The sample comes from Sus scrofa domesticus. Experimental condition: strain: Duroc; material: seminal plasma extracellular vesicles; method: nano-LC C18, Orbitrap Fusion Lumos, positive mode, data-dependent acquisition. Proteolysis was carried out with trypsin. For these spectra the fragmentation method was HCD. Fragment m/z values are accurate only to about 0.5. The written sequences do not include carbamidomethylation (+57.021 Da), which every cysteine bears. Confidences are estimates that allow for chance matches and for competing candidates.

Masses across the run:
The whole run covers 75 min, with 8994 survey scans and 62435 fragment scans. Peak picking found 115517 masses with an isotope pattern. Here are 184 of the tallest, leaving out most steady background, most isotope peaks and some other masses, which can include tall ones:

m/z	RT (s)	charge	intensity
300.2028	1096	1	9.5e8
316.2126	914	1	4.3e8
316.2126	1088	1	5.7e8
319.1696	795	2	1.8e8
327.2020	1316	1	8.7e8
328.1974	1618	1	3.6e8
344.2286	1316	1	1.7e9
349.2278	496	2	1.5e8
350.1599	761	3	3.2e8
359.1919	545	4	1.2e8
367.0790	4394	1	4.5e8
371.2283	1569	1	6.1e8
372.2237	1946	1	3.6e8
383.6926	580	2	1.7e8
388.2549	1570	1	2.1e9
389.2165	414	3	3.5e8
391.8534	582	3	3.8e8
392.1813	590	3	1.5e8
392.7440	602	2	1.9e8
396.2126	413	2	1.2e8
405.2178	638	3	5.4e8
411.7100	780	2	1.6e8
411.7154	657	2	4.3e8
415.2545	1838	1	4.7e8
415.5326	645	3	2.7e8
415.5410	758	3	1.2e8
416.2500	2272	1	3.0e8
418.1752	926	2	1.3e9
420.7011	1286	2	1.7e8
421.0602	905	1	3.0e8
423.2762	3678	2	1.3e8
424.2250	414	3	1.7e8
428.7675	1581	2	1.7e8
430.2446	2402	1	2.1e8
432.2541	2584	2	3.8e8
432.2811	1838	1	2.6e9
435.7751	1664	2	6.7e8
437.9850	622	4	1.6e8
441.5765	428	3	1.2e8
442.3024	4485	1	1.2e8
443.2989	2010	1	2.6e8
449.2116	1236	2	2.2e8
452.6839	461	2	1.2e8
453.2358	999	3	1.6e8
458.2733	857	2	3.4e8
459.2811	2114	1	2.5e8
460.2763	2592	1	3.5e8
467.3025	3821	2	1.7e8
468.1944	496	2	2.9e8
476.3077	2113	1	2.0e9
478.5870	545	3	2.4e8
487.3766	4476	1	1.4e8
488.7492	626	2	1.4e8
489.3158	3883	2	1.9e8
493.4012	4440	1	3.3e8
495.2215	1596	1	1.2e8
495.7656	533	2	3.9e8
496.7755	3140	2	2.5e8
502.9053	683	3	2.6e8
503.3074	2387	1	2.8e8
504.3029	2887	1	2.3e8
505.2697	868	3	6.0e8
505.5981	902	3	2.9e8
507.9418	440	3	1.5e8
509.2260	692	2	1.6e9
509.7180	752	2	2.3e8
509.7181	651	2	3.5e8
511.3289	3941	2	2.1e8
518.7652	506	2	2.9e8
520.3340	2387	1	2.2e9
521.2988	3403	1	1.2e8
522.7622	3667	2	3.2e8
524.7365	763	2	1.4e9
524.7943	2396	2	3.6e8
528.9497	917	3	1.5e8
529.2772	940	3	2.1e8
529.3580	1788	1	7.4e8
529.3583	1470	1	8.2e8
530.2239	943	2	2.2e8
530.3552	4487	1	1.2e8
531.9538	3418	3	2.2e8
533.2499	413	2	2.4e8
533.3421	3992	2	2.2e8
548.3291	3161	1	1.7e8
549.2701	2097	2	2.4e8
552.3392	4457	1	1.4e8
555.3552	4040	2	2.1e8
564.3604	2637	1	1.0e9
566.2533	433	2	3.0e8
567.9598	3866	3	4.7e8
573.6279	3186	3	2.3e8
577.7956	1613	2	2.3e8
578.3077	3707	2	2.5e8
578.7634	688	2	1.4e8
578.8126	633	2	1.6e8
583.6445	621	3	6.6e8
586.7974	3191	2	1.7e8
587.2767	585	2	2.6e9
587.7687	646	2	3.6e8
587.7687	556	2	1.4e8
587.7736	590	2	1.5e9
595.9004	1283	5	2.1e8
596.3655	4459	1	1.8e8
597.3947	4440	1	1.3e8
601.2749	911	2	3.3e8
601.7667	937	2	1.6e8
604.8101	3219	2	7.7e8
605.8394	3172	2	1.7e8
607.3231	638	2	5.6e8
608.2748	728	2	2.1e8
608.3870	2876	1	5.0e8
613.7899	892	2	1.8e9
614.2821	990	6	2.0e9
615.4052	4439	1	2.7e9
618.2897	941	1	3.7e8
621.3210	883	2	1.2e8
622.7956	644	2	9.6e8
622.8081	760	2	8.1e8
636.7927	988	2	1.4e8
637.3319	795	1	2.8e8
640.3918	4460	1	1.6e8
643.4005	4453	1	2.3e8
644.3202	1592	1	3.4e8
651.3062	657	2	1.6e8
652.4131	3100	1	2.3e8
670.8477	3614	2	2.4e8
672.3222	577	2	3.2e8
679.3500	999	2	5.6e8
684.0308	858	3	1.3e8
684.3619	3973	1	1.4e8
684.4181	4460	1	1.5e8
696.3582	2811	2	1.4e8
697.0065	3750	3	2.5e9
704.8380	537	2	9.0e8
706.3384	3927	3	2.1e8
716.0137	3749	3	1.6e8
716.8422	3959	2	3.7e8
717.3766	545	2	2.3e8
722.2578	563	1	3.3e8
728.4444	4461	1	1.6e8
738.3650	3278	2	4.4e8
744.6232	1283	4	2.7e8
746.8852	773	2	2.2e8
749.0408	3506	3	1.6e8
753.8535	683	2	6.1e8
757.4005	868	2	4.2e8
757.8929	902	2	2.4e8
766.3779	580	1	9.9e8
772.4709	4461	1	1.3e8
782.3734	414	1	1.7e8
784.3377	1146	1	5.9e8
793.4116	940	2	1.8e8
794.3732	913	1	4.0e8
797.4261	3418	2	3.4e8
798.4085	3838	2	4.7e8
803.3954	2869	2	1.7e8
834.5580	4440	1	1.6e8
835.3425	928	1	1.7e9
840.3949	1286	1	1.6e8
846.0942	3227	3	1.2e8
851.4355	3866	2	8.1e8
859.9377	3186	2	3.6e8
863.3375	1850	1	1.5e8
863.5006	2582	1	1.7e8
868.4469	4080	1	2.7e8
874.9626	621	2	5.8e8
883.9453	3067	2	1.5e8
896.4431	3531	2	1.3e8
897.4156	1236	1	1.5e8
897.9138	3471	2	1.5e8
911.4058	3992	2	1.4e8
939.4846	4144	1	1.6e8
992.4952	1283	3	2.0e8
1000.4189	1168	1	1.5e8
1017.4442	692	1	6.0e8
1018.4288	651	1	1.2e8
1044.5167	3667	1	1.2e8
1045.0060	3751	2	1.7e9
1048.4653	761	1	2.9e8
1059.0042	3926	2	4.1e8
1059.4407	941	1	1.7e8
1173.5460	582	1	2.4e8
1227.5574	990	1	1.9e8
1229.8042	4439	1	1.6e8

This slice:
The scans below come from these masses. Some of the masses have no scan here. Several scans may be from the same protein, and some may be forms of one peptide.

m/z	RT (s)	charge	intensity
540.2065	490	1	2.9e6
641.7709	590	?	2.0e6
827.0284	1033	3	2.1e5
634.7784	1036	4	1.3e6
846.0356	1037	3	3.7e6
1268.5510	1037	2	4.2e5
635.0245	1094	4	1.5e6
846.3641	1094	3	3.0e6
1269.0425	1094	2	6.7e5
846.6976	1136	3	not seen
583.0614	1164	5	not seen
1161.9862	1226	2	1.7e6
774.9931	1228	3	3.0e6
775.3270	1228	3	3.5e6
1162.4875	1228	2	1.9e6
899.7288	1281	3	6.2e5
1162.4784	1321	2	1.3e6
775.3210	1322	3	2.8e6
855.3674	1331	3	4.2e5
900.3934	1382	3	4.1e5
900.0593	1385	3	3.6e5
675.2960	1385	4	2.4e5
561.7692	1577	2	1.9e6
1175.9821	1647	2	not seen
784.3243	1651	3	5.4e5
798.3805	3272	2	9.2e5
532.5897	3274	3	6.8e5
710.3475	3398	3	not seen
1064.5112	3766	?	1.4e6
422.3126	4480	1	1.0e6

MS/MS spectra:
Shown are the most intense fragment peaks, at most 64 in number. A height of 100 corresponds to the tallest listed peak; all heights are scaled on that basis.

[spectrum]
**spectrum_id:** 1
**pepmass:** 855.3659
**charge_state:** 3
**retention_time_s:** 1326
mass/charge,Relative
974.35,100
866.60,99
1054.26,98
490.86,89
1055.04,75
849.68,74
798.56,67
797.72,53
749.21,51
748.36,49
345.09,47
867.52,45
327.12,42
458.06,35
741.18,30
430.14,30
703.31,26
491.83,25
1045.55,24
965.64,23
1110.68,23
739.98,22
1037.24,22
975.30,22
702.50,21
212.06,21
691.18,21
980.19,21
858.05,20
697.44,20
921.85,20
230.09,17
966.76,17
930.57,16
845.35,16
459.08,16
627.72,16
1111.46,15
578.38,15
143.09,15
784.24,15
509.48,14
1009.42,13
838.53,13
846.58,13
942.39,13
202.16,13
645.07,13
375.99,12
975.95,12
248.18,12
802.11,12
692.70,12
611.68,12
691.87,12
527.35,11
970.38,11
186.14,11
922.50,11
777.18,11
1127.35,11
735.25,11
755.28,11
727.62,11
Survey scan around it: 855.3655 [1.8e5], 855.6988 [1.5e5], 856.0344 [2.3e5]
Fragment annotation: 143.09 b2 | 202.16 a3 | 212.06 b3-H2O | 230.09 b3 | 327.12 b4-H2O | 345.09 b4 | 430.14 a5 | 458.06 b5 | 490.86 y8²⁺ | 691.18 y12²⁺ | 735.25 b14²⁺ | 748.36 y13²⁺ | 797.72 y14²⁺ or b22³⁺ | 866.60 y15²⁺ or y7 | 930.57 y16²⁺ | 970.38 b9 | 974.35 y17²⁺ | 1054.26 y18²⁺ | 1110.68 y19²⁺
Best match: [+27.9949]-GGSDLCSQHVNGQTDNFGNCRGR
Probability: 0.90
From: A disintegrin and metallopeptidase domain 3-like (LOC100049687, A0A4X1VVS6)

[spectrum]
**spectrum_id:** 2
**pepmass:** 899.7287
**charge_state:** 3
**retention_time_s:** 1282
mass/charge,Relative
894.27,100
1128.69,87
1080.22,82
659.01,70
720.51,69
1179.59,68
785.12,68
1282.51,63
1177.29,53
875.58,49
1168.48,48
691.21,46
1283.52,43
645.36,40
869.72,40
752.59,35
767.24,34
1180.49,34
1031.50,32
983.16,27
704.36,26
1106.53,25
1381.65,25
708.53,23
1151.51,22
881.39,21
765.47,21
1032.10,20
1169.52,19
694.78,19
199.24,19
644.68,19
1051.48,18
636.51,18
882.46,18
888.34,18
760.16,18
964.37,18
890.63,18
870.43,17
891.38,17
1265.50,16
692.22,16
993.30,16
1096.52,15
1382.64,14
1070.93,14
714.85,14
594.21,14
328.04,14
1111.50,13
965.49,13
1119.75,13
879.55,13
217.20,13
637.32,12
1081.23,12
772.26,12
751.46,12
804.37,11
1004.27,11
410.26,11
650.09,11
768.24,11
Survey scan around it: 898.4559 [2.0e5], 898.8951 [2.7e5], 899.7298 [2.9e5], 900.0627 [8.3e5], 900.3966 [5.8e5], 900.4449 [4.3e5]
Fragment annotation: 644.68 b18³⁺ | 659.01 b12²⁺ | 691.21 b7 or y12²⁺ | 708.53 b13²⁺ | 760.16 y13²⁺ | 765.47 b14²⁺ | 767.24 y6 | 768.24 y6 13C | 785.12 b15-H2O²⁺ | 804.37 b8 | 964.37 b9 | 965.49 b9 13C | 983.16 y8 | 1004.27 y17²⁺ | 1051.48 b10 | 1111.50 y9 | 1151.51 y10-NH3 or a11 | 1168.48 y10 | 1169.52 y10 13C | 1179.59 b11 | 1180.49 b11 13C | 1265.50 y11-NH3 | 1282.51 y11 | 1283.52 y11 13C | 1381.65 y12 | 1382.64 y12 13C
Best match: FARGGSDLCSQHVNGQTDNFGNCR
Probability: 0.99
From: A disintegrin and metallopeptidase domain 3-like (LOC100049687, A0A4X1VVS6)

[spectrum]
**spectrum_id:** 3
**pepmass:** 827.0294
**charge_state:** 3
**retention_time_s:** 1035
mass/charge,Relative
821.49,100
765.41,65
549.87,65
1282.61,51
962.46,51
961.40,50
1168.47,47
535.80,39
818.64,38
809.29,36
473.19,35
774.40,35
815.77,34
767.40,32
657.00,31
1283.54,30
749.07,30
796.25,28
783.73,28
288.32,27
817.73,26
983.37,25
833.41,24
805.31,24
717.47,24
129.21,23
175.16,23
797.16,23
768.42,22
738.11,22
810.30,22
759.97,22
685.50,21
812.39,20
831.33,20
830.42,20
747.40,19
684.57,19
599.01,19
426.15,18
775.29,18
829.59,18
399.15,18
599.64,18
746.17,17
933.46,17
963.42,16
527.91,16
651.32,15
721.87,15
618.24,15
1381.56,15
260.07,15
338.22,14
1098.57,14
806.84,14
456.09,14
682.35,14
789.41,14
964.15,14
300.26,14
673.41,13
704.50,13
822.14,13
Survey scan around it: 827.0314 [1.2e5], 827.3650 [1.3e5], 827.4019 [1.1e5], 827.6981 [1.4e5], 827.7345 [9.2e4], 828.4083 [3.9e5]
Relative to scan 2, this peptide measures about 218.10 Da lighter. The peaks in common include scan 2's y6, y8, y10, y11, y12 and y13²⁺. Moved by the same mass, divided by the ion's charge: that scan's b9 to 746.17 (b7 here), b10 to 833.41 (b8 here), b11 to 961.40 (b9 here), b13²⁺ to 599.64 (b11²⁺ here).
Fragment annotation: 175.16 y1 | 456.09 b5-NH3 | 473.19 b5 | 549.87 b10²⁺ or y14³⁺ | 599.64 b11²⁺ | 682.35 y12-H2O²⁺ | 746.17 b7 | 749.07 b14²⁺ | 759.97 y13²⁺ | 767.40 y6 | 805.31 a8 | 833.41 b8 | 961.40 b9 | 983.37 y8 | 1098.57 b10 | 1168.47 y10 | 1282.61 y11 | 1283.54 y11 13C | 1381.56 y12
Best match: RGGSDLCSQHVNGQTDNFGNCR
Probability: 0.99
From: A disintegrin and metallopeptidase domain 3-like (LOC100049687, A0A4X1VVS6)

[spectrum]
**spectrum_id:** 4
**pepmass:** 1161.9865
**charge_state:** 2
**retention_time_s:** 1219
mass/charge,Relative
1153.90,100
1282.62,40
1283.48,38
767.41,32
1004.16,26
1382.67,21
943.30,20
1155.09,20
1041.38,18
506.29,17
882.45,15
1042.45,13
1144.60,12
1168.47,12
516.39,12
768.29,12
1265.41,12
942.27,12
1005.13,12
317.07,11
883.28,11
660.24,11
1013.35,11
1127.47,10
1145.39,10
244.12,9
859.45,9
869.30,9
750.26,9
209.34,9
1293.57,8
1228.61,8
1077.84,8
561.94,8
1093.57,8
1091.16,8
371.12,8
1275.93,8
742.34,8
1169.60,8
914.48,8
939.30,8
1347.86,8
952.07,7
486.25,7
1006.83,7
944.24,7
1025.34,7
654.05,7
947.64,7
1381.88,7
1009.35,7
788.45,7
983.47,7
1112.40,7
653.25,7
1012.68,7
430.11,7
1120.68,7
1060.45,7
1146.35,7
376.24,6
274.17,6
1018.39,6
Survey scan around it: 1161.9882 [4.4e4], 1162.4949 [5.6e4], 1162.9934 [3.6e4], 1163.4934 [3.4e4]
Against scan 3, the neutral mass is about 156.11 Da lighter. Shared peaks include scan 3's y6, y8, y10 and y11. Moved by the same mass: scan 3's b5 to 317.07 (b4 here), b10 to 942.27 (b9 here).
Fragment annotation: 317.07 b4 | 430.11 b5 | 506.29 y4 | 653.25 y5 | 750.26 y6-NH3 | 767.41 y6 | 768.29 y6 13C | 788.45 b8-NH3 | 882.45 y7 | 914.48 a9 | 942.27 b9 | 947.64 y16²⁺ | 983.47 y8 | 1004.16 y17²⁺ | 1041.38 b10 | 1042.45 b10 13C | 1093.57 y9-H2O | 1127.47 a11 | 1153.90 precursor-NH3²⁺ | 1168.47 y10 | 1169.60 y10 13C | 1265.41 y11-NH3 | 1282.62 y11 | 1283.48 y11 13C
Best match: GGSDLCSQHVNGQTDNFGNCR
Probability: 0.99
From: A disintegrin and metallopeptidase domain 3-like (LOC100049687, A0A4X1VVS6)

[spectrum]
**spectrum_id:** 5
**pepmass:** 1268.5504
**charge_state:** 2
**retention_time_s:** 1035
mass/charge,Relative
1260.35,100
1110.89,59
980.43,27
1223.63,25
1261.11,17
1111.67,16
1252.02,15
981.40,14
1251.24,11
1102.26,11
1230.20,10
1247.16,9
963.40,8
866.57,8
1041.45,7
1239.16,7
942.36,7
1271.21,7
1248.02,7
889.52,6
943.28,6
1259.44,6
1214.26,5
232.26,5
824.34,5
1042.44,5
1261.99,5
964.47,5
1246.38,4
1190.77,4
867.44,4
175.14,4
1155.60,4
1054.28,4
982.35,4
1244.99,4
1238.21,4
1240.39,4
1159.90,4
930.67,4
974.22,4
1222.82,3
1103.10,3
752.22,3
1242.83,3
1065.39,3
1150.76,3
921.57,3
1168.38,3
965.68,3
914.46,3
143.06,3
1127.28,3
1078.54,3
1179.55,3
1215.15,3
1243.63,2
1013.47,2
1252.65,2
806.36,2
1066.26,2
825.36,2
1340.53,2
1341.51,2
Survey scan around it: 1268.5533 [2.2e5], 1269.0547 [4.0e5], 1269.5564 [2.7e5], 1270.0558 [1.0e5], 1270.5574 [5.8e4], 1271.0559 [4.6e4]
Against scan 4, the neutral mass is about 213.13 Da heavier. Recurring here: scan 4's b9 and b10. Moved by the same mass, divided by the ion's charge: that scan's y6 to 980.43 (y8 here), y17²⁺ to 1110.89 (y19²⁺ here).
Fragment annotation: 175.14 y1 | 232.26 y2 | 914.46 a9 | 942.36 b9 | 963.40 y8-NH3 | 964.47 y8-NH3 13C | 980.43 y8 | 981.40 y8 13C | 1013.47 a10 | 1041.45 b10 | 1042.44 b10 13C | 1078.54 y9-NH3 | 1110.89 y19²⁺ | 1155.60 b11 | 1179.55 y10-NH3 | 1260.35 precursor-NH3²⁺ | 1340.53 b13 | 1341.51 b13 13C
Best match: GGSDLCSQHVNGQTDNFGNCRGR
Probability: 0.99
From: A disintegrin and metallopeptidase domain 3-like (LOC100049687, A0A4X1VVS6)

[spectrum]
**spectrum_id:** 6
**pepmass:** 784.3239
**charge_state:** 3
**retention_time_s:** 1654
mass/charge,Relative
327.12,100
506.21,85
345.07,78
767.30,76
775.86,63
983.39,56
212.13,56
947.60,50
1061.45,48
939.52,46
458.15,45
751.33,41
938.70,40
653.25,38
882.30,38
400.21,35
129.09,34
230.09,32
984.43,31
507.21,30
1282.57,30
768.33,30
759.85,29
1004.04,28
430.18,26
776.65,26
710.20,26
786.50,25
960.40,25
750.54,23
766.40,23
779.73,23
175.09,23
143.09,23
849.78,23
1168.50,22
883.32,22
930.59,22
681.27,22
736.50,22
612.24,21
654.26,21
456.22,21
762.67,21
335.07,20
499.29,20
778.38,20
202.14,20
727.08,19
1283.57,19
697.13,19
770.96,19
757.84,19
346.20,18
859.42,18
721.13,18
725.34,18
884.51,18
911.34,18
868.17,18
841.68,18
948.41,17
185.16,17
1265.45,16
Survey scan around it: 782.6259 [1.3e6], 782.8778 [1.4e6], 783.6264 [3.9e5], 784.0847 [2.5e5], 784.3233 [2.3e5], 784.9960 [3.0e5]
Relative to scan 4, this peptide measures about 27.99 Da heavier. Shared peaks include that scan's y5, y6, y7, y8, y10, y11, y16²⁺ and y17²⁺. Shifted by that mass: that scan's b4 to 345.07, b5 to 458.15.
Fragment annotation: 143.09 b2 | 175.09 y1 | 202.14 a3 | 230.09 b3 | 327.12 b4-H2O or y5²⁺ | 335.07 y2 | 345.07 b4 | 430.18 a5 | 458.15 b5 | 506.21 y4 | 507.21 y4 13C | 612.24 b12-NH3²⁺ or b12-H2O²⁺ | 653.25 y5 | 654.26 y5 13C | 759.85 y13²⁺ | 767.30 y6 | 768.33 y6 13C | 778.38 precursor-H2O³⁺ | 849.78 b16²⁺ | 882.30 y7 | 883.32 y7 13C | 947.60 y16²⁺ | 983.39 y8 | 984.43 y8 13C | 1004.04 y17²⁺ | 1061.45 y18²⁺ | 1168.50 y10 | 1265.45 y11-NH3 | 1282.57 y11 | 1283.57 y11 13C
Best match: [+27.9949]-GGSDLCSQHVNGQTDNFGNCR
Probability: 0.85
Alternative assignments: something unlisted (0.15)
From: A disintegrin and metallopeptidase domain 3-like (LOC100049687, A0A4X1VVS6)

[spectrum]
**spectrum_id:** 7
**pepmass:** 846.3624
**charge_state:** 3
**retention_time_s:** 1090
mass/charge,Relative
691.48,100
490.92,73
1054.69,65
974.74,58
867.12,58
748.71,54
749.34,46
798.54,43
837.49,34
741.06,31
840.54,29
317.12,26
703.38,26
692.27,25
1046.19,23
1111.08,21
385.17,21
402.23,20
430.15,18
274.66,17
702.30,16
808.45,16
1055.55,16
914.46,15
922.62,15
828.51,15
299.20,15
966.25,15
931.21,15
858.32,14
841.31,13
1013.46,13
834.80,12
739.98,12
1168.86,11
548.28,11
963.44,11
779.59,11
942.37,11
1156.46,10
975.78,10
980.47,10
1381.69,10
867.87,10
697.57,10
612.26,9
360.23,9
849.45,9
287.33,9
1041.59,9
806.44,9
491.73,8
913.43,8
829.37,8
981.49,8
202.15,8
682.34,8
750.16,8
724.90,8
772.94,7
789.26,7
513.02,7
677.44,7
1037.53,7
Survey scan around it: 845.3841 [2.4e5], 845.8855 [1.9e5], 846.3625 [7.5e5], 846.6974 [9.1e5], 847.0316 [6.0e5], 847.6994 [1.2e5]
Relative to scan 5, this peptide measures about 0.98 Da heavier. The peaks in common include that scan's b9, b10, y8 and y19²⁺.
Fragment annotation: 202.15 b3 | 274.66 y4²⁺ | 299.20 b4-H2O | 317.12 b4 | 360.23 y6²⁺ | 402.23 a5 | 430.15 b5 | 490.92 y8²⁺ | 548.28 y4 | 677.44 b7 | 682.34 y12-H2O²⁺ | 691.48 y12²⁺ | 702.30 y6-NH3 | 703.38 y18³⁺ | 739.98 y13-H2O²⁺ | 741.06 y19³⁺ | 748.71 y13²⁺ | 779.59 b15²⁺ or y20³⁺ | 789.26 y14-H2O²⁺ | 798.54 y14²⁺ | 808.45 y21³⁺ | 840.54 precursor-H2O³⁺ | 849.45 y7-NH3 | 867.12 y15²⁺ | 914.46 a9 | 931.21 y16²⁺ | 942.37 b9 | 963.44 y8-NH3 | 974.74 y17²⁺ | 980.47 y8 | 981.49 y8 13C | 1013.46 a10 | 1041.59 b10 | 1054.69 y18²⁺ | 1111.08 y19²⁺ | 1156.46 b11 | 1168.86 y20²⁺ | 1381.69 y12
Best match: GGSDLCSQHVN[+0.9840]GQTDNFGNCRGR
Probability: 0.98
From: A disintegrin and metallopeptidase domain 3-like (LOC100049687, A0A4X1VVS6)

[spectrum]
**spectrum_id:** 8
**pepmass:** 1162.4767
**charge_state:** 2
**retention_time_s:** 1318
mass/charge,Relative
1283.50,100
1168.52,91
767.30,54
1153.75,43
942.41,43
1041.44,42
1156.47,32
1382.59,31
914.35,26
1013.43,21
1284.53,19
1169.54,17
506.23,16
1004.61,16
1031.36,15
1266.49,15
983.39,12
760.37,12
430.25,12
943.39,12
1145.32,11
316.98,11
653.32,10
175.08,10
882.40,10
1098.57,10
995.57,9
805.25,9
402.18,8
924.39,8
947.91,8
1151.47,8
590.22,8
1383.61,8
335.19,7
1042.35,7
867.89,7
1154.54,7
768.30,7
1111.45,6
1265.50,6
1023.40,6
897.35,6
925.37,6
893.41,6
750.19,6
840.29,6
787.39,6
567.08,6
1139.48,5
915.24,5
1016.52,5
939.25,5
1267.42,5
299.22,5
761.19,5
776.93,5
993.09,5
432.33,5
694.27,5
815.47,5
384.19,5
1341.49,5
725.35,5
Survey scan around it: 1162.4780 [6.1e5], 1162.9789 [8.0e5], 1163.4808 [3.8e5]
Against scan 4, the neutral mass is about 0.98 Da heavier. The peaks in common include scan 4's y4, y5, y6, y7, y8, y10, y16²⁺ and y17²⁺.
Fragment annotation: 175.08 y1 | 299.22 b4-H2O | 316.98 b4 | 335.19 y2 | 402.18 a5 | 430.25 b5 | 506.23 y4 | 590.22 b6 | 653.32 y5 | 760.37 y13²⁺ | 767.30 y6 | 768.30 y6 13C | 787.39 b8-H2O | 805.25 b8 | 815.47 y14-H2O²⁺ | 867.89 y15²⁺ | 882.40 y7 | 914.35 a9 | 924.39 b9-H2O | 942.41 b9 | 943.39 b9 13C | 947.91 y16²⁺ | 983.39 y8 | 995.57 b19²⁺ or y17-H2O²⁺ | 1004.61 y17²⁺ | 1013.43 a10 | 1023.40 b10-H2O | 1041.44 b10 | 1042.35 b10 13C | 1111.45 y9 | 1139.48 b11-NH3 | 1151.47 y10-NH3 | 1153.75 precursor-H2O²⁺ | 1156.47 b11 | 1168.52 y10 | 1169.54 y10 13C | 1265.50 y11-H2O | 1266.49 y11-NH3 | 1267.42 y11-NH3 13C | 1283.50 y11 | 1284.53 y11 13C | 1341.49 b13 | 1382.59 y12 | 1383.61 y12 13C
Best match: GGSDLCSQHVN[+0.9840]GQTDNFGNCR
Probability: 0.99
From: A disintegrin and metallopeptidase domain 3-like (LOC100049687, A0A4X1VVS6)

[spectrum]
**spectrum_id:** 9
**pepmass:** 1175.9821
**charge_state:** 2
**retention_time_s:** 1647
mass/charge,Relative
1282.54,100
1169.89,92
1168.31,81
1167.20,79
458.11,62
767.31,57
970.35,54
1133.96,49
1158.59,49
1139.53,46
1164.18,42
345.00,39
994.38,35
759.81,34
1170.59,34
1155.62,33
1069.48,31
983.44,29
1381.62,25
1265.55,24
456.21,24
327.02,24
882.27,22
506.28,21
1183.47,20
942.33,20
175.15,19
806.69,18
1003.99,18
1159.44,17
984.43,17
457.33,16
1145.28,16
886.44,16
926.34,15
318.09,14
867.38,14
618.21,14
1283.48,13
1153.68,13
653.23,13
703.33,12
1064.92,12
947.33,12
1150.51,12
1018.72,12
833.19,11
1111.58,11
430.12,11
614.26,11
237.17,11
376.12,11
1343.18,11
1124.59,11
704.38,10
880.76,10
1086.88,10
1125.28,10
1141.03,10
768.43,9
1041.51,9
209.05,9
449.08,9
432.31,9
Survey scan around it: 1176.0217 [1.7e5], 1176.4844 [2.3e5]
Same neutral mass as scan 6, in a different charge state and at about the same time. The peaks in common include that scan's y6, y7, y8, y10, y11, y13²⁺, y16²⁺ and y17²⁺.
Fragment annotation: 175.15 y1 | 318.09 y2-NH3 | 327.02 b4-H2O | 345.00 b4 | 430.12 a5 | 449.08 y3 | 458.11 b5 | 506.28 y4 | 618.21 b6 | 653.23 y5 | 759.81 y13²⁺ | 767.31 y6 | 768.43 y6 13C | 833.19 b8 | 867.38 y15²⁺ | 882.27 y7 | 942.33 a9 | 947.33 y16²⁺ | 970.35 b9 | 983.44 y8 | 984.43 y8 13C | 1003.99 y17²⁺ | 1069.48 b10 | 1111.58 y9 | 1133.96 y20²⁺ | 1150.51 y10-H2O | 1167.20 precursor-H2O²⁺ | 1168.31 y10 | 1183.47 b11 | 1265.55 y11-NH3 | 1282.54 y11 | 1283.48 y11 13C | 1381.62 y12
Best match: [+27.9949]-GGSDLCSQHVNGQTDNFGNCR
Probability: 0.85
Alternative assignments: something unlisted (0.15)
From: A disintegrin and metallopeptidase domain 3-like (LOC100049687, A0A4X1VVS6)

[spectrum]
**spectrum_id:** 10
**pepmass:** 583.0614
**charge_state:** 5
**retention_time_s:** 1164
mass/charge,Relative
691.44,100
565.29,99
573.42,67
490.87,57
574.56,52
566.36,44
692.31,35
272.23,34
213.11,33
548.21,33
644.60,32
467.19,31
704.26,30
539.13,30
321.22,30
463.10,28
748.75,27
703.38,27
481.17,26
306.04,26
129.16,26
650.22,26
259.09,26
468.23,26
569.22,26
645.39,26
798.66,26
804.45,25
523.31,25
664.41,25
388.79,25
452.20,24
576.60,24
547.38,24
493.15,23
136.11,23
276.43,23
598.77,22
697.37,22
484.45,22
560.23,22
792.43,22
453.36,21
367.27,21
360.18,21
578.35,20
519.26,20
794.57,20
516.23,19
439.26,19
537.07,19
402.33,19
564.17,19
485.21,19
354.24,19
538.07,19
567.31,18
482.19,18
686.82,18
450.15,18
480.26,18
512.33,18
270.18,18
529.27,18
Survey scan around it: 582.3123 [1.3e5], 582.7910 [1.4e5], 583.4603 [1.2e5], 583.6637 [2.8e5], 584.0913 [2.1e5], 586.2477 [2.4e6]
Compared with scan 7, this peptide measures about 374.21 Da heavier. Shared peaks include scan 7's y4, y8²⁺, y13²⁺ and y14²⁺. Shifted by that mass: that scan's b5 to 804.45 (b8 here).
Fragment annotation: 490.87 y8²⁺ | 548.21 y4 | 691.44 b7 or y12²⁺ | 748.75 y13²⁺ | 794.57 b15²⁺ | 798.66 y14²⁺ | 804.45 b8
Best match: FARGGSDLCSQHVN[+0.9840]GQTDNFGNCRGR
Probability: 0.60
Alternative assignments: FARGGSDLCSQHVNGQ[+0.9840]TDNFGNCRGR (0.05); something unlisted (0.35)
These differ only in where the modification sits.
From: A disintegrin and metallopeptidase domain 3-like (LOC100049687, A0A4X1VVS6), if the peptide is right

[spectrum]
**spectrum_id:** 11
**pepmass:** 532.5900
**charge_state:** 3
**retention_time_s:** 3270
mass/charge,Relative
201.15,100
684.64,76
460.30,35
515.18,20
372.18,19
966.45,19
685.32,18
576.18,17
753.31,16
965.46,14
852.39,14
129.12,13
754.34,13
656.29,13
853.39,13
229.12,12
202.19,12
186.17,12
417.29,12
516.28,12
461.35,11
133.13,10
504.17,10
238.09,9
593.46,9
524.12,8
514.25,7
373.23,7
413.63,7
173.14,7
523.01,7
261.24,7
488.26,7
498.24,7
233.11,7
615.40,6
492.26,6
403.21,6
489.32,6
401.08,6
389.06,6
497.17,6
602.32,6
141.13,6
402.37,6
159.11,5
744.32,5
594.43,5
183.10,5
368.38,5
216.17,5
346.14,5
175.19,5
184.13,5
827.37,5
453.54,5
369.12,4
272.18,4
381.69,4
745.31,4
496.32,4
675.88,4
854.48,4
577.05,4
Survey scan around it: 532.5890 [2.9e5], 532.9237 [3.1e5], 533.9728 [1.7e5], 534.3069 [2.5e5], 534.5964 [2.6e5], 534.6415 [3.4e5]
Fragment annotation: 159.11 imm(W) | 175.19 y1 | 201.15 a2 | 229.12 b2 | 492.26 y3 | 576.18 y9²⁺ or y4-NH3 | 593.46 y4 | 656.29 y10²⁺ | 684.64 y11²⁺ | 744.32 b7 | 753.31 y5 | 852.39 y6 | 965.46 y7
Best match: DLGCGKIVCTWMR
Probability: 0.99
From: A disintegrin and metallopeptidase domain 3-like (LOC100049687, A0A4X1VVS6)

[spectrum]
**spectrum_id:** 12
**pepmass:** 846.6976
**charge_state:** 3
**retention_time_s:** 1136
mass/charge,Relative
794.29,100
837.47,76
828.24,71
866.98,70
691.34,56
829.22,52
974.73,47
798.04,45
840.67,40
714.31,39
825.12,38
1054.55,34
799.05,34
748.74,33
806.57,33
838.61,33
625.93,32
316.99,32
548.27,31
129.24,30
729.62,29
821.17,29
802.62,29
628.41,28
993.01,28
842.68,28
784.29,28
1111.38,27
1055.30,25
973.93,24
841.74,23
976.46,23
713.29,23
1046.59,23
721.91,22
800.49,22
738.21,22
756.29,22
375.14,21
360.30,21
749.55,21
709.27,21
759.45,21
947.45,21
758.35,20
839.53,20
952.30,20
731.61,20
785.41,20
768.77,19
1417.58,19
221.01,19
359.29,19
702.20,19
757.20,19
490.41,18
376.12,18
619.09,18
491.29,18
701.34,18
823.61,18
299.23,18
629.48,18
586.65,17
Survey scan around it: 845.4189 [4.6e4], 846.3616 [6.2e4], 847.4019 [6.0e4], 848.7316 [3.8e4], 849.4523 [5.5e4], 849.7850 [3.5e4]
Fragment annotation: 299.23 b4-H2O | 316.99 b4 | 360.30 y6²⁺ | 548.27 y4 | 691.34 y12²⁺ | 701.34 y6-H2O | 721.91 b14²⁺ | 748.74 y13²⁺ | 840.67 precursor-H2O³⁺ | 866.98 y15²⁺ | 974.73 y17²⁺ | 1054.55 y18²⁺ | 1111.38 y19²⁺
Best match: GGSDLCSQHVN[+0.9840]GQTDNFGNCRGR via the M+1 peak
Probability: 0.80
Alternative assignments: something unlisted (0.20)
From: A disintegrin and metallopeptidase domain 3-like (LOC100049687, A0A4X1VVS6), if the peptide is right

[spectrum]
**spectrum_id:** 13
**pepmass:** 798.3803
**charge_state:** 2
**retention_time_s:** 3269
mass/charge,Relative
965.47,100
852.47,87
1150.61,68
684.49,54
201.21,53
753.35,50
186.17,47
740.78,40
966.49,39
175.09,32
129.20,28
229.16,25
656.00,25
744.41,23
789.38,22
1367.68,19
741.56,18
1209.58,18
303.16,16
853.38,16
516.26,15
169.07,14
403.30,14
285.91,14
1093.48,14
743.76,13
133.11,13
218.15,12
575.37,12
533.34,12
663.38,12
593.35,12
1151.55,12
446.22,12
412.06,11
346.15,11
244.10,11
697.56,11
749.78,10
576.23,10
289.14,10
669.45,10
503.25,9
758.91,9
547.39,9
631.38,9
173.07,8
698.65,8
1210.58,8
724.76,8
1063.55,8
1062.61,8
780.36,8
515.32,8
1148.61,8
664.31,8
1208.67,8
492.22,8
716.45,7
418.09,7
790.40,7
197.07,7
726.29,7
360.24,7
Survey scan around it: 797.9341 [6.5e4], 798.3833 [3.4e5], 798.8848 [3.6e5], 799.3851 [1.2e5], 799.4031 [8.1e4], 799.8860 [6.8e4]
The same neutral mass as scan 11, at another charge and at about the same time. Shared peaks include that scan's y1, y3, y4, y5, y6, y7, y10²⁺ and y11²⁺.
Fragment annotation: 175.09 y1 | 201.21 a2 | 229.16 b2 | 289.14 y2-NH3 | 446.22 b4 | 492.22 y3 | 503.25 b5 | 547.39 y8²⁺ | 575.37 y4-H2O | 593.35 y4 | 631.38 b6 | 656.00 y10²⁺ | 684.49 y11²⁺ | 716.45 a7 | 726.29 b7-H2O | 740.78 y12²⁺ | 744.41 b7 | 753.35 y5 | 789.38 precursor-H2O²⁺ | 852.47 y6 | 853.38 y6 13C | 965.47 y7 | 966.49 y7 13C | 1093.48 y8 | 1150.61 y9 | 1151.55 y9 13C | 1367.68 y11
Best match: DLGCGKIVCTWMR
Probability: 0.99
From: A disintegrin and metallopeptidase domain 3-like (LOC100049687, A0A4X1VVS6)

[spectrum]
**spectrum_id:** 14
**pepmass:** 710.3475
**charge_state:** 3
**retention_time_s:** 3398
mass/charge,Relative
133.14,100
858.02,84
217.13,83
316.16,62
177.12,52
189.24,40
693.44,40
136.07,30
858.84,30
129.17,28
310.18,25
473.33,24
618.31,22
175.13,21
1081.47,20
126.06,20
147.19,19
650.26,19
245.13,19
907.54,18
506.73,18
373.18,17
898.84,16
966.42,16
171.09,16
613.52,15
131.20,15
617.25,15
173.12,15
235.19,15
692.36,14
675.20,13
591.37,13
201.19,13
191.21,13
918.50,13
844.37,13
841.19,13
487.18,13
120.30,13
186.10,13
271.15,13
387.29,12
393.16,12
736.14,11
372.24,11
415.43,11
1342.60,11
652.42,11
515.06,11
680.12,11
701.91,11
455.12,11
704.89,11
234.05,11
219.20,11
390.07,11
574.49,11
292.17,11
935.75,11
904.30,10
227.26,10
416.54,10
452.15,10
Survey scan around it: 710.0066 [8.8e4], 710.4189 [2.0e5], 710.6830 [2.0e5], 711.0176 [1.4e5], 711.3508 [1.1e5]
Fragment annotation: 136.07 imm(Y) | 147.19 y1 | 189.24 a2 | 217.13 b2 | 292.17 y2-H2O | 310.18 y2 | 316.16 b3 | 473.33 y3 | 736.14 y11²⁺ | 858.02 y13²⁺ | 907.54 y14²⁺ | 966.42 y7 | 1081.47 y8 | 1342.60 y10
Best match: SEVVPFKNFDTQYTYYK
Probability: 0.99
From: A disintegrin and metallopeptidase domain 3-like (LOC100049687, A0A4X1VVS6)

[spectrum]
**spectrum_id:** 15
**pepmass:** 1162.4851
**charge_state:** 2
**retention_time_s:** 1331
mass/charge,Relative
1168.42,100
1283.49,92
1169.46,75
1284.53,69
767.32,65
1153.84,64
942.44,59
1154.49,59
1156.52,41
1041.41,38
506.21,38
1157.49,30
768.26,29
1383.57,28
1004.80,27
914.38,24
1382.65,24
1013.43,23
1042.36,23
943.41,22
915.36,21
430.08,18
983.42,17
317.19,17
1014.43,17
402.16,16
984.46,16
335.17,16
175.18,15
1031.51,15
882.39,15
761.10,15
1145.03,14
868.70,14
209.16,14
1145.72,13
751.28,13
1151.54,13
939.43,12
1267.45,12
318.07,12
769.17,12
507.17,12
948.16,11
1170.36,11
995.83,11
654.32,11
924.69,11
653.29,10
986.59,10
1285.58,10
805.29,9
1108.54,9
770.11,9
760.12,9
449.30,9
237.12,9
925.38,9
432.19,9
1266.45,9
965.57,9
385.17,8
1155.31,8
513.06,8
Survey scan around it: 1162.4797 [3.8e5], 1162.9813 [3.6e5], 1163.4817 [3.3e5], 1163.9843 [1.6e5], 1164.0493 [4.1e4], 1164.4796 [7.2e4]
Same precursor as scan 8 and at about the same time. Shared peaks include that scan's y5, y6, y7, y8, y10, y11, y12 and y16²⁺.
Fragment annotation: 175.18 y1 | 317.19 b4 | 335.17 y2 | 402.16 a5 | 430.08 b5 | 432.19 y3-NH3 | 449.30 y3 | 506.21 y4 | 507.17 y4 13C | 653.29 y5 | 767.32 y6 | 768.26 y6 13C | 805.29 b8 | 882.39 y7 | 914.38 a9 | 925.38 b9-NH3 | 942.44 b9 | 943.41 b9 13C | 948.16 y16²⁺ | 983.42 y8 | 1041.41 b10 | 1042.36 b10 13C | 1151.54 y10-NH3 | 1153.84 precursor-H2O²⁺ | 1156.52 b11 | 1157.49 b11 13C | 1168.42 y10 | 1169.46 y10 13C | 1266.45 y11-NH3 | 1283.49 y11 | 1284.53 y11 13C | 1382.65 y12
Best match: GGSDLCSQHVN[+0.9840]GQTDNFGNCR
Probability: 0.85
Alternative assignments: something unlisted (0.15)
From: A disintegrin and metallopeptidase domain 3-like (LOC100049687, A0A4X1VVS6)

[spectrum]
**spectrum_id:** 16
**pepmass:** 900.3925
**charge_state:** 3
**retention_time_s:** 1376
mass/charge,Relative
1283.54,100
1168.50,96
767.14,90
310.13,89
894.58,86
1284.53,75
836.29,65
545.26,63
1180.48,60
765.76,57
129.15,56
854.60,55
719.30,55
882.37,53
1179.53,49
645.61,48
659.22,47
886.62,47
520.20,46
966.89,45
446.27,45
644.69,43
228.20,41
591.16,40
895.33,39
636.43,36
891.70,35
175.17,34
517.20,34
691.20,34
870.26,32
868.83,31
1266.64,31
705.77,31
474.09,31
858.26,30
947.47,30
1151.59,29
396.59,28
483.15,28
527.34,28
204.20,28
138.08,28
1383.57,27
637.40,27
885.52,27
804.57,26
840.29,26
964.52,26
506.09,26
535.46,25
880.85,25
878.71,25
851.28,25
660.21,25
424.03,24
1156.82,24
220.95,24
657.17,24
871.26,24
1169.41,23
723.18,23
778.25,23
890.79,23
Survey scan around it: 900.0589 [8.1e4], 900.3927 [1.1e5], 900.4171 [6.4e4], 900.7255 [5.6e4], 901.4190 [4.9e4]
Fragment annotation: 175.17 y1 | 506.09 y4 | 644.69 b18³⁺ | 659.22 b12²⁺ | 765.76 b14²⁺ | 851.28 y23³⁺ | 858.26 b16²⁺ | 882.37 y7 | 947.47 b9-NH3 | 964.52 b9 | 966.89 b18²⁺ | 1151.59 a11 | 1168.50 y10 | 1169.41 y10 13C | 1179.53 b11 | 1283.54 y11 | 1284.53 y11 13C
Best match: FARGGSDLCSQHVN[+0.9840]GQTDNFGNCR via the M+1 peak
Probability: 0.90
From: A disintegrin and metallopeptidase domain 3-like (LOC100049687, A0A4X1VVS6)

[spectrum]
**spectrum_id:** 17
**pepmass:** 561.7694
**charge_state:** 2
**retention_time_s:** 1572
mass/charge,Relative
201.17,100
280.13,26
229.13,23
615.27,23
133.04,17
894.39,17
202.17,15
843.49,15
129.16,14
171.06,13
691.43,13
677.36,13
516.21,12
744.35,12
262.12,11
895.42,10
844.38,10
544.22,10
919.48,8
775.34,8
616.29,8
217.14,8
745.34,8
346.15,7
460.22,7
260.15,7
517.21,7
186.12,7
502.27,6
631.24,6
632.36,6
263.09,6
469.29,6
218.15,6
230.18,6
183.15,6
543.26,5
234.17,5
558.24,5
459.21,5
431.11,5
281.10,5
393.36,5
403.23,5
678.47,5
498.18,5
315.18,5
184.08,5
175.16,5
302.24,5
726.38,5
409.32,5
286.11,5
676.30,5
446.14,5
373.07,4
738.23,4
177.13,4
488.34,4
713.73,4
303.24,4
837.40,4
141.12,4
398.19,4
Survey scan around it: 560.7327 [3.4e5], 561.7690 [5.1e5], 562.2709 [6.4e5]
Compared with scan 13, this peptide measures about 473.22 Da lighter. The peaks in common include scan 13's b2, b4, b6 and b7. Moved by the same mass: that scan's y5 to 280.13 (y2 here), y9 to 677.36 (y6 here), y11 to 894.39 (y8 here).
Fragment annotation: 201.17 a2 | 229.13 b2 | 262.12 y2-H2O | 280.13 y2 | 286.11 b3 | 446.14 b4 | 631.24 b6 | 677.36 y6 | 678.47 y6 13C | 726.38 b7-H2O | 744.35 b7 | 837.40 y7 | 843.49 b8 | 844.38 b8 13C | 894.39 y8 | 895.42 y8 13C
Best match: DLGCGKIVCT
Probability: 0.99
From: A disintegrin and metallopeptidase domain 3-like (LOC100049687, A0A4X1VVS6)

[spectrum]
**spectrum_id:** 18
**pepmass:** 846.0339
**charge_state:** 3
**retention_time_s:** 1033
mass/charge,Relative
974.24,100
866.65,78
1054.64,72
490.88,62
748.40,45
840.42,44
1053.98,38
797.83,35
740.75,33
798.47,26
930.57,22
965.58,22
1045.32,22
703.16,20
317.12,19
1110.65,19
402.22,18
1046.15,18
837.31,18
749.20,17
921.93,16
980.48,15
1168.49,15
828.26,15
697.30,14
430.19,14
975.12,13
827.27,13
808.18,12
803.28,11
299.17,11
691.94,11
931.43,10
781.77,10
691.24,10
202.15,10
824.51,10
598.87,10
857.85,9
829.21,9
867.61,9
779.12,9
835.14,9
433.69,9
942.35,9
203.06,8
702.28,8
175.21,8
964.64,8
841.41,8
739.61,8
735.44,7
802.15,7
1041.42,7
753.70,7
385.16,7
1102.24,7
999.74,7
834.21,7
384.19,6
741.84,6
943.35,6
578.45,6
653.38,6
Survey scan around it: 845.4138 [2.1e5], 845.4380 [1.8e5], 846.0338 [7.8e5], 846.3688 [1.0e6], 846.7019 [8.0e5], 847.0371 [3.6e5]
Same neutral mass as scan 5, at another charge and at about the same time. Recurring here: that scan's b9, b10, y1, y8 and y19²⁺.
Fragment annotation: 175.21 y1 | 202.15 b3 | 299.17 b4-H2O | 317.12 b4 | 402.22 a5 | 430.19 b5 | 433.69 y7²⁺ | 490.88 y8²⁺ | 578.45 b11²⁺ | 691.24 y12²⁺ | 702.28 y6-NH3 | 703.16 y18³⁺ | 740.75 y19³⁺ | 748.40 y13²⁺ | 779.12 b15²⁺ or y20³⁺ | 797.83 y14²⁺ | 808.18 y21³⁺ | 840.42 precursor-H2O³⁺ | 866.65 y15²⁺ or y7 | 930.57 y16²⁺ | 942.35 b9 | 943.35 b9 13C | 974.24 y17²⁺ | 980.48 y8 | 1041.42 b10 | 1053.98 y18²⁺ | 1110.65 y19²⁺ | 1168.49 y20²⁺
Best match: GGSDLCSQHVNGQTDNFGNCRGR
Probability: 0.99
From: A disintegrin and metallopeptidase domain 3-like (LOC100049687, A0A4X1VVS6)

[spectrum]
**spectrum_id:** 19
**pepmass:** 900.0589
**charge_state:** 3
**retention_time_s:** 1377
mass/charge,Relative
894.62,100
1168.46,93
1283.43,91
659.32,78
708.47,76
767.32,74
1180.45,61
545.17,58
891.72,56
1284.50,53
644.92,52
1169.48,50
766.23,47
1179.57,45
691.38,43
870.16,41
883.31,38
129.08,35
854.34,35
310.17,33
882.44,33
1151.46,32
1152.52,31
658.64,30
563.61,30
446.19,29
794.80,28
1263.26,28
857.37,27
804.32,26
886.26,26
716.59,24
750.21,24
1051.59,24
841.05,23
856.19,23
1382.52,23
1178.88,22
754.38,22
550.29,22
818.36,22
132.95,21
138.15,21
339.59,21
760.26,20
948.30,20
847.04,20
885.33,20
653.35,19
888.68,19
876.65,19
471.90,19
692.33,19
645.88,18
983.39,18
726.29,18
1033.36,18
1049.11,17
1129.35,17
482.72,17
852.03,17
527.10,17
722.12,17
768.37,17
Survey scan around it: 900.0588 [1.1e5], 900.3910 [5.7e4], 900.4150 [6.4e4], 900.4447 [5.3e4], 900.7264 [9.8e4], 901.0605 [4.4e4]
Relative to scan 2, this peptide measures about 0.99 Da heavier. The peaks in common include that scan's b11, b12²⁺, b13²⁺, b18³⁺, y6, y8, y10 and y13²⁺.
Fragment annotation: 482.72 b9²⁺ | 550.29 y14³⁺ | 644.92 b18³⁺ | 653.35 y5 | 658.64 b12²⁺ | 691.38 b7 | 692.33 b7 13C | 708.47 b13²⁺ | 760.26 y13²⁺ | 766.23 b14²⁺ | 767.32 y6 | 768.37 y6 13C | 794.80 b15²⁺ | 804.32 b8 | 882.44 y7 | 948.30 y16²⁺ | 983.39 y8 | 1051.59 b10 | 1168.46 y10 | 1169.48 y10 13C | 1179.57 b11 | 1283.43 y11 | 1284.50 y11 13C | 1382.52 y12
Best match: FARGGSDLCSQHVN[+0.9840]GQTDNFGNCR
Probability: 0.95
From: A disintegrin and metallopeptidase domain 3-like (LOC100049687, A0A4X1VVS6)

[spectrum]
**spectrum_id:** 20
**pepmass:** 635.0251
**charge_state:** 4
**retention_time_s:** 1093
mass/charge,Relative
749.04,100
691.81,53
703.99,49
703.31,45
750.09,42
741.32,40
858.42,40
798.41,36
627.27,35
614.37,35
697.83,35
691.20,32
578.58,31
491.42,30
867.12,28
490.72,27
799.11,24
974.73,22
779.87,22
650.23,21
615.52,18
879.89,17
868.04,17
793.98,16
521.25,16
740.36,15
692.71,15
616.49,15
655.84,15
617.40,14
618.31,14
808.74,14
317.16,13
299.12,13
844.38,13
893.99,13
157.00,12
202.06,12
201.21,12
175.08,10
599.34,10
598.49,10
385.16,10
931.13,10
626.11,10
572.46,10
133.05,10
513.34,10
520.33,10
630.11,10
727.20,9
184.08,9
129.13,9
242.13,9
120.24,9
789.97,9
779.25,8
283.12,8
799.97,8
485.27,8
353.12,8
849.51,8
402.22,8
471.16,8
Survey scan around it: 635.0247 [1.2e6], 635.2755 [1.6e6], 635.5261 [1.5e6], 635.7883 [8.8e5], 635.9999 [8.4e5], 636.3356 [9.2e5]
Same neutral mass as scan 7, at another charge and at about the same time. The peaks in common include scan 7's y12²⁺, y13²⁺, y14²⁺, y15²⁺, y16²⁺, y17²⁺, y18³⁺ and y19³⁺.
Fragment annotation: 120.24 imm(F) | 175.08 y1 | 184.08 b3-H2O | 202.06 b3 | 299.12 b4-H2O | 317.16 b4 | 402.22 a5 | 490.72 y8²⁺ | 521.25 b10²⁺ | 578.58 y15³⁺ or b11²⁺ | 650.23 y17³⁺ | 691.20 y12²⁺ | 703.31 y18³⁺ | 741.32 y19³⁺ | 749.04 y13²⁺ | 798.41 y14²⁺ | 849.51 y7-NH3 | 867.12 y15²⁺ | 931.13 y16²⁺ | 974.73 y17²⁺
Best match: GGSDLCSQHVN[+0.9840]GQTDNFGNCRGR
Probability: 0.65
Alternative assignments: GGSDLCSQHVNGQTDN[+0.9840]FGNCRGR (0.15); GGSDLCSQHVNGQ[+0.9840]TDNFGNCRGR (0.10); GGSDLCSQHVNGQTDNFGN[+0.9840]CRGR (0.05)
These differ only in where the modification sits.
From: A disintegrin and metallopeptidase domain 3-like (LOC100049687, A0A4X1VVS6)

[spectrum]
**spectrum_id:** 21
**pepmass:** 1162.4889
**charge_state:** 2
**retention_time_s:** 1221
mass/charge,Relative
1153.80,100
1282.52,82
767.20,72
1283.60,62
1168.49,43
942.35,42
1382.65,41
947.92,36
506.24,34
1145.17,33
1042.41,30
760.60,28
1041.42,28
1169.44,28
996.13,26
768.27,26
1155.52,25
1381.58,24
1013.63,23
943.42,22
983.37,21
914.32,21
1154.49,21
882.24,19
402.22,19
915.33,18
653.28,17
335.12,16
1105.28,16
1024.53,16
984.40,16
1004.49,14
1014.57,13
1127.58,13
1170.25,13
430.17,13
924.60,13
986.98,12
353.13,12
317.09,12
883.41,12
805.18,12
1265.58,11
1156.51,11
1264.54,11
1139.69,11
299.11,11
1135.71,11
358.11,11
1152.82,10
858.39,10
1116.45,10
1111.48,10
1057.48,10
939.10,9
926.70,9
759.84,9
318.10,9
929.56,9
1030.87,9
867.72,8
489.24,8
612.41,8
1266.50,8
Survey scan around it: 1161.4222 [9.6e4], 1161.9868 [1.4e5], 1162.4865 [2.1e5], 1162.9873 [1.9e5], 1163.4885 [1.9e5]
The same precursor as scan 15, but 2 min earlier. The peaks in common include scan 15's y4, y5, y6, y7, y8, y10, y12 and y16²⁺.
Fragment annotation: 299.11 b4-H2O | 317.09 b4 | 335.12 y2 | 402.22 a5 | 430.17 b5 | 506.24 y4 | 653.28 y5 | 760.60 y13²⁺ | 767.20 y6 | 768.27 y6 13C | 805.18 b8 | 882.24 y7 | 883.41 y7 13C | 914.32 a9 | 942.35 b9 | 943.42 b9 13C | 947.92 y16²⁺ | 983.37 y8 | 984.40 y8 13C | 1004.49 y17²⁺ | 1041.42 b10 | 1111.48 y9 | 1153.80 precursor-H2O²⁺ | 1168.49 y10 | 1169.44 y10 13C | 1382.65 y12
Best match: GGSDLCSQHVN[+0.9840]GQTDNFGNCR
Probability: 0.55
Alternative assignments: GGSDLCSQHVNGQTDNFGNCR via the M+1 peak (0.30); something unlisted (0.15)
A deamidated peptide is hard to tell from a heavier isotope of the unmodified one.
From: A disintegrin and metallopeptidase domain 3-like (LOC100049687, A0A4X1VVS6)

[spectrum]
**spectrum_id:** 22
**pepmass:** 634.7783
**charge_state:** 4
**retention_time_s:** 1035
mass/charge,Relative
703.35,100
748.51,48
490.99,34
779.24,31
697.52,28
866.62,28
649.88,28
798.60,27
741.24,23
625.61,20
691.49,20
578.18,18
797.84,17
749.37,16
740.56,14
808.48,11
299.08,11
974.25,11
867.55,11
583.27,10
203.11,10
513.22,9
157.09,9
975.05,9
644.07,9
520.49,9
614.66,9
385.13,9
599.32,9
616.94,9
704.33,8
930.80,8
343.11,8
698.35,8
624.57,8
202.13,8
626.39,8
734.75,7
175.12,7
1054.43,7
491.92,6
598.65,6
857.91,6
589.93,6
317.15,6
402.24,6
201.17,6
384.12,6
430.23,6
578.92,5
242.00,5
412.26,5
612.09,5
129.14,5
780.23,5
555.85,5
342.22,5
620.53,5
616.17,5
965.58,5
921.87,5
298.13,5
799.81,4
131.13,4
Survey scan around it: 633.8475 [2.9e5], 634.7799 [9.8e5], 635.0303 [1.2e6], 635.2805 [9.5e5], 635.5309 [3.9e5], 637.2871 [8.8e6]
The same neutral mass as scan 18, in a different charge state and at about the same time. The peaks in common include that scan's y1, y8²⁺, y12²⁺, y13²⁺, y14²⁺, y16²⁺, y17²⁺ and y18³⁺.
Fragment annotation: 157.09 y1-H2O | 175.12 y1 | 202.13 b3 | 299.08 b4-H2O | 317.15 b4 | 402.24 a5 | 412.26 b5-H2O | 430.23 b5 | 490.99 y8²⁺ | 578.18 b11²⁺ or y15³⁺ | 649.88 y17³⁺ | 691.49 y12²⁺ | 703.35 y18³⁺ | 748.51 y13²⁺ | 779.24 y20³⁺ or b15²⁺ | 797.84 y14²⁺ | 866.62 y15²⁺ or y7 | 930.80 y16²⁺ | 974.25 y17²⁺
Best match: GGSDLCSQHVNGQTDNFGNCRGR
Probability: 0.99
From: A disintegrin and metallopeptidase domain 3-like (LOC100049687, A0A4X1VVS6)

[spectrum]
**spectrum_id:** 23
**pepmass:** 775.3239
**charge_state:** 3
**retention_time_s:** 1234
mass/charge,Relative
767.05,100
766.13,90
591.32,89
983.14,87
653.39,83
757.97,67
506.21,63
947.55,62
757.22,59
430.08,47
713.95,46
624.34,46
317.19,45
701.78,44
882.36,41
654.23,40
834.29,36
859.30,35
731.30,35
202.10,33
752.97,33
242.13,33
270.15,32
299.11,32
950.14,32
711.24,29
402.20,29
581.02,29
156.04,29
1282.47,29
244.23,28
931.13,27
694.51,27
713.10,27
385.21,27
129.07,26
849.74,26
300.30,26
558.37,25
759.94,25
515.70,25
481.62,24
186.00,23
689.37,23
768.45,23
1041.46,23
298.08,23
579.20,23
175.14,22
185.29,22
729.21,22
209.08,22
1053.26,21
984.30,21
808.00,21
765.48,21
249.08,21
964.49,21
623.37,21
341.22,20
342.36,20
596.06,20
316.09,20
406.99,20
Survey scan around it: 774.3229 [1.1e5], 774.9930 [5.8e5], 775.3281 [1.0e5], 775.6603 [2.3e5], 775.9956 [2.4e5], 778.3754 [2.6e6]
Fragment annotation: 175.14 y1 | 202.10 b3 | 299.11 b4-H2O | 317.19 b4 | 402.20 a5 | 430.08 b5 | 506.21 y4 | 653.39 y5 | 654.23 y5 13C | 759.94 y13²⁺ | 767.05 y6 | 882.36 y7 | 947.55 y16²⁺ | 983.14 y8 | 984.30 y8 13C | 1041.46 b10 | 1282.47 y11
Best match: GGSDLCSQHVNGQTDNFGNCR via the M+1 peak
Probability: 0.55
Alternative assignments: GGSDLCSQHVN[+0.9840]GQTDNFGNCR (0.20); GGSDLCSQ[+0.9840]HVNGQTDNFGNCR (0.05); something unlisted (0.20)
From: A disintegrin and metallopeptidase domain 3-like (LOC100049687, A0A4X1VVS6), if the peptide is right

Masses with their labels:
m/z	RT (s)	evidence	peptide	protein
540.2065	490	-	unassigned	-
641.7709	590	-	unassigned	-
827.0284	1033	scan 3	RGGSDLCSQHVNGQTDNFGNCR	A disintegrin and metallopeptidase domain 3-like (A0A4X1VVS6)
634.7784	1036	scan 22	GGSDLCSQHVNGQTDNFGNCRGR	A disintegrin and metallopeptidase domain 3-like (A0A4X1VVS6)
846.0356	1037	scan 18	GGSDLCSQHVNGQTDNFGNCRGR	A disintegrin and metallopeptidase domain 3-like (A0A4X1VVS6)
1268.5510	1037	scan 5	GGSDLCSQHVNGQTDNFGNCRGR	A disintegrin and metallopeptidase domain 3-like (A0A4X1VVS6)
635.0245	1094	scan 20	GGSDLCSQHVN[+0.9840]GQTDNFGNCRGR (site uncertain)	A disintegrin and metallopeptidase domain 3-like (A0A4X1VVS6)
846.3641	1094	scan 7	GGSDLCSQHVN[+0.9840]GQTDNFGNCRGR	A disintegrin and metallopeptidase domain 3-like (A0A4X1VVS6)
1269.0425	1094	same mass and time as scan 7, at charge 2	GGSDLCSQHVN[+0.9840]GQTDNFGNCRGR	A disintegrin and metallopeptidase domain 3-like (A0A4X1VVS6)
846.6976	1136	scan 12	GGSDLCSQHVN[+0.9840]GQTDNFGNCRGR via the M+1 peak (uncertain)	A disintegrin and metallopeptidase domain 3-like (A0A4X1VVS6), if the peptide is right
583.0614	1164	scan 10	FARGGSDLCSQHVN[+0.9840]GQTDNFGNCRGR (uncertain)	A disintegrin and metallopeptidase domain 3-like (A0A4X1VVS6), if the peptide is right
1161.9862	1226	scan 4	GGSDLCSQHVNGQTDNFGNCR	A disintegrin and metallopeptidase domain 3-like (A0A4X1VVS6)
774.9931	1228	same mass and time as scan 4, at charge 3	GGSDLCSQHVNGQTDNFGNCR	A disintegrin and metallopeptidase domain 3-like (A0A4X1VVS6)
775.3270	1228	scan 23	GGSDLCSQHVNGQTDNFGNCR via the M+1 peak (uncertain)	A disintegrin and metallopeptidase domain 3-like (A0A4X1VVS6), if the peptide is right
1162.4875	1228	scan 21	GGSDLCSQHVN[+0.9840]GQTDNFGNCR (uncertain)	A disintegrin and metallopeptidase domain 3-like (A0A4X1VVS6)
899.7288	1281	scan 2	FARGGSDLCSQHVNGQTDNFGNCR	A disintegrin and metallopeptidase domain 3-like (A0A4X1VVS6)
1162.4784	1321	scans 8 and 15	GGSDLCSQHVN[+0.9840]GQTDNFGNCR	A disintegrin and metallopeptidase domain 3-like (A0A4X1VVS6)
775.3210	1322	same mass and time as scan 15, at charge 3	GGSDLCSQHVN[+0.9840]GQTDNFGNCR	A disintegrin and metallopeptidase domain 3-like (A0A4X1VVS6)
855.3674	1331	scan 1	[+27.9949]-GGSDLCSQHVNGQTDNFGNCRGR	A disintegrin and metallopeptidase domain 3-like (A0A4X1VVS6)
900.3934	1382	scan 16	FARGGSDLCSQHVN[+0.9840]GQTDNFGNCR via the M+1 peak	A disintegrin and metallopeptidase domain 3-like (A0A4X1VVS6)
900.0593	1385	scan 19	FARGGSDLCSQHVN[+0.9840]GQTDNFGNCR	A disintegrin and metallopeptidase domain 3-like (A0A4X1VVS6)
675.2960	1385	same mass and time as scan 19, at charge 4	FARGGSDLCSQHVN[+0.9840]GQTDNFGNCR	A disintegrin and metallopeptidase domain 3-like (A0A4X1VVS6)
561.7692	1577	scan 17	DLGCGKIVCT	A disintegrin and metallopeptidase domain 3-like (A0A4X1VVS6)
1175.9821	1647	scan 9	[+27.9949]-GGSDLCSQHVNGQTDNFGNCR	A disintegrin and metallopeptidase domain 3-like (A0A4X1VVS6)
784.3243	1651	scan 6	[+27.9949]-GGSDLCSQHVNGQTDNFGNCR	A disintegrin and metallopeptidase domain 3-like (A0A4X1VVS6)
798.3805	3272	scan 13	DLGCGKIVCTWMR	A disintegrin and metallopeptidase domain 3-like (A0A4X1VVS6)
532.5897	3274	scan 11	DLGCGKIVCTWMR	A disintegrin and metallopeptidase domain 3-like (A0A4X1VVS6)
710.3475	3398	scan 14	SEVVPFKNFDTQYTYYK	A disintegrin and metallopeptidase domain 3-like (A0A4X1VVS6)
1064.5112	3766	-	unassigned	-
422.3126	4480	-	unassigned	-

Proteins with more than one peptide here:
- Scans 1, 2, 3, 4, 5, 6, 7, 8, 9, 11, 13, 14, 15, 16, 17, 18, 19, 20, 21 and 22: 7 peptides of A disintegrin and metallopeptidase domain 3-like (LOC100049687, A0A4X1VVS6). These scans cover residues 513-538 and 544-573 of its 750 residues. Scans 10, 12 and 23 may belong here too.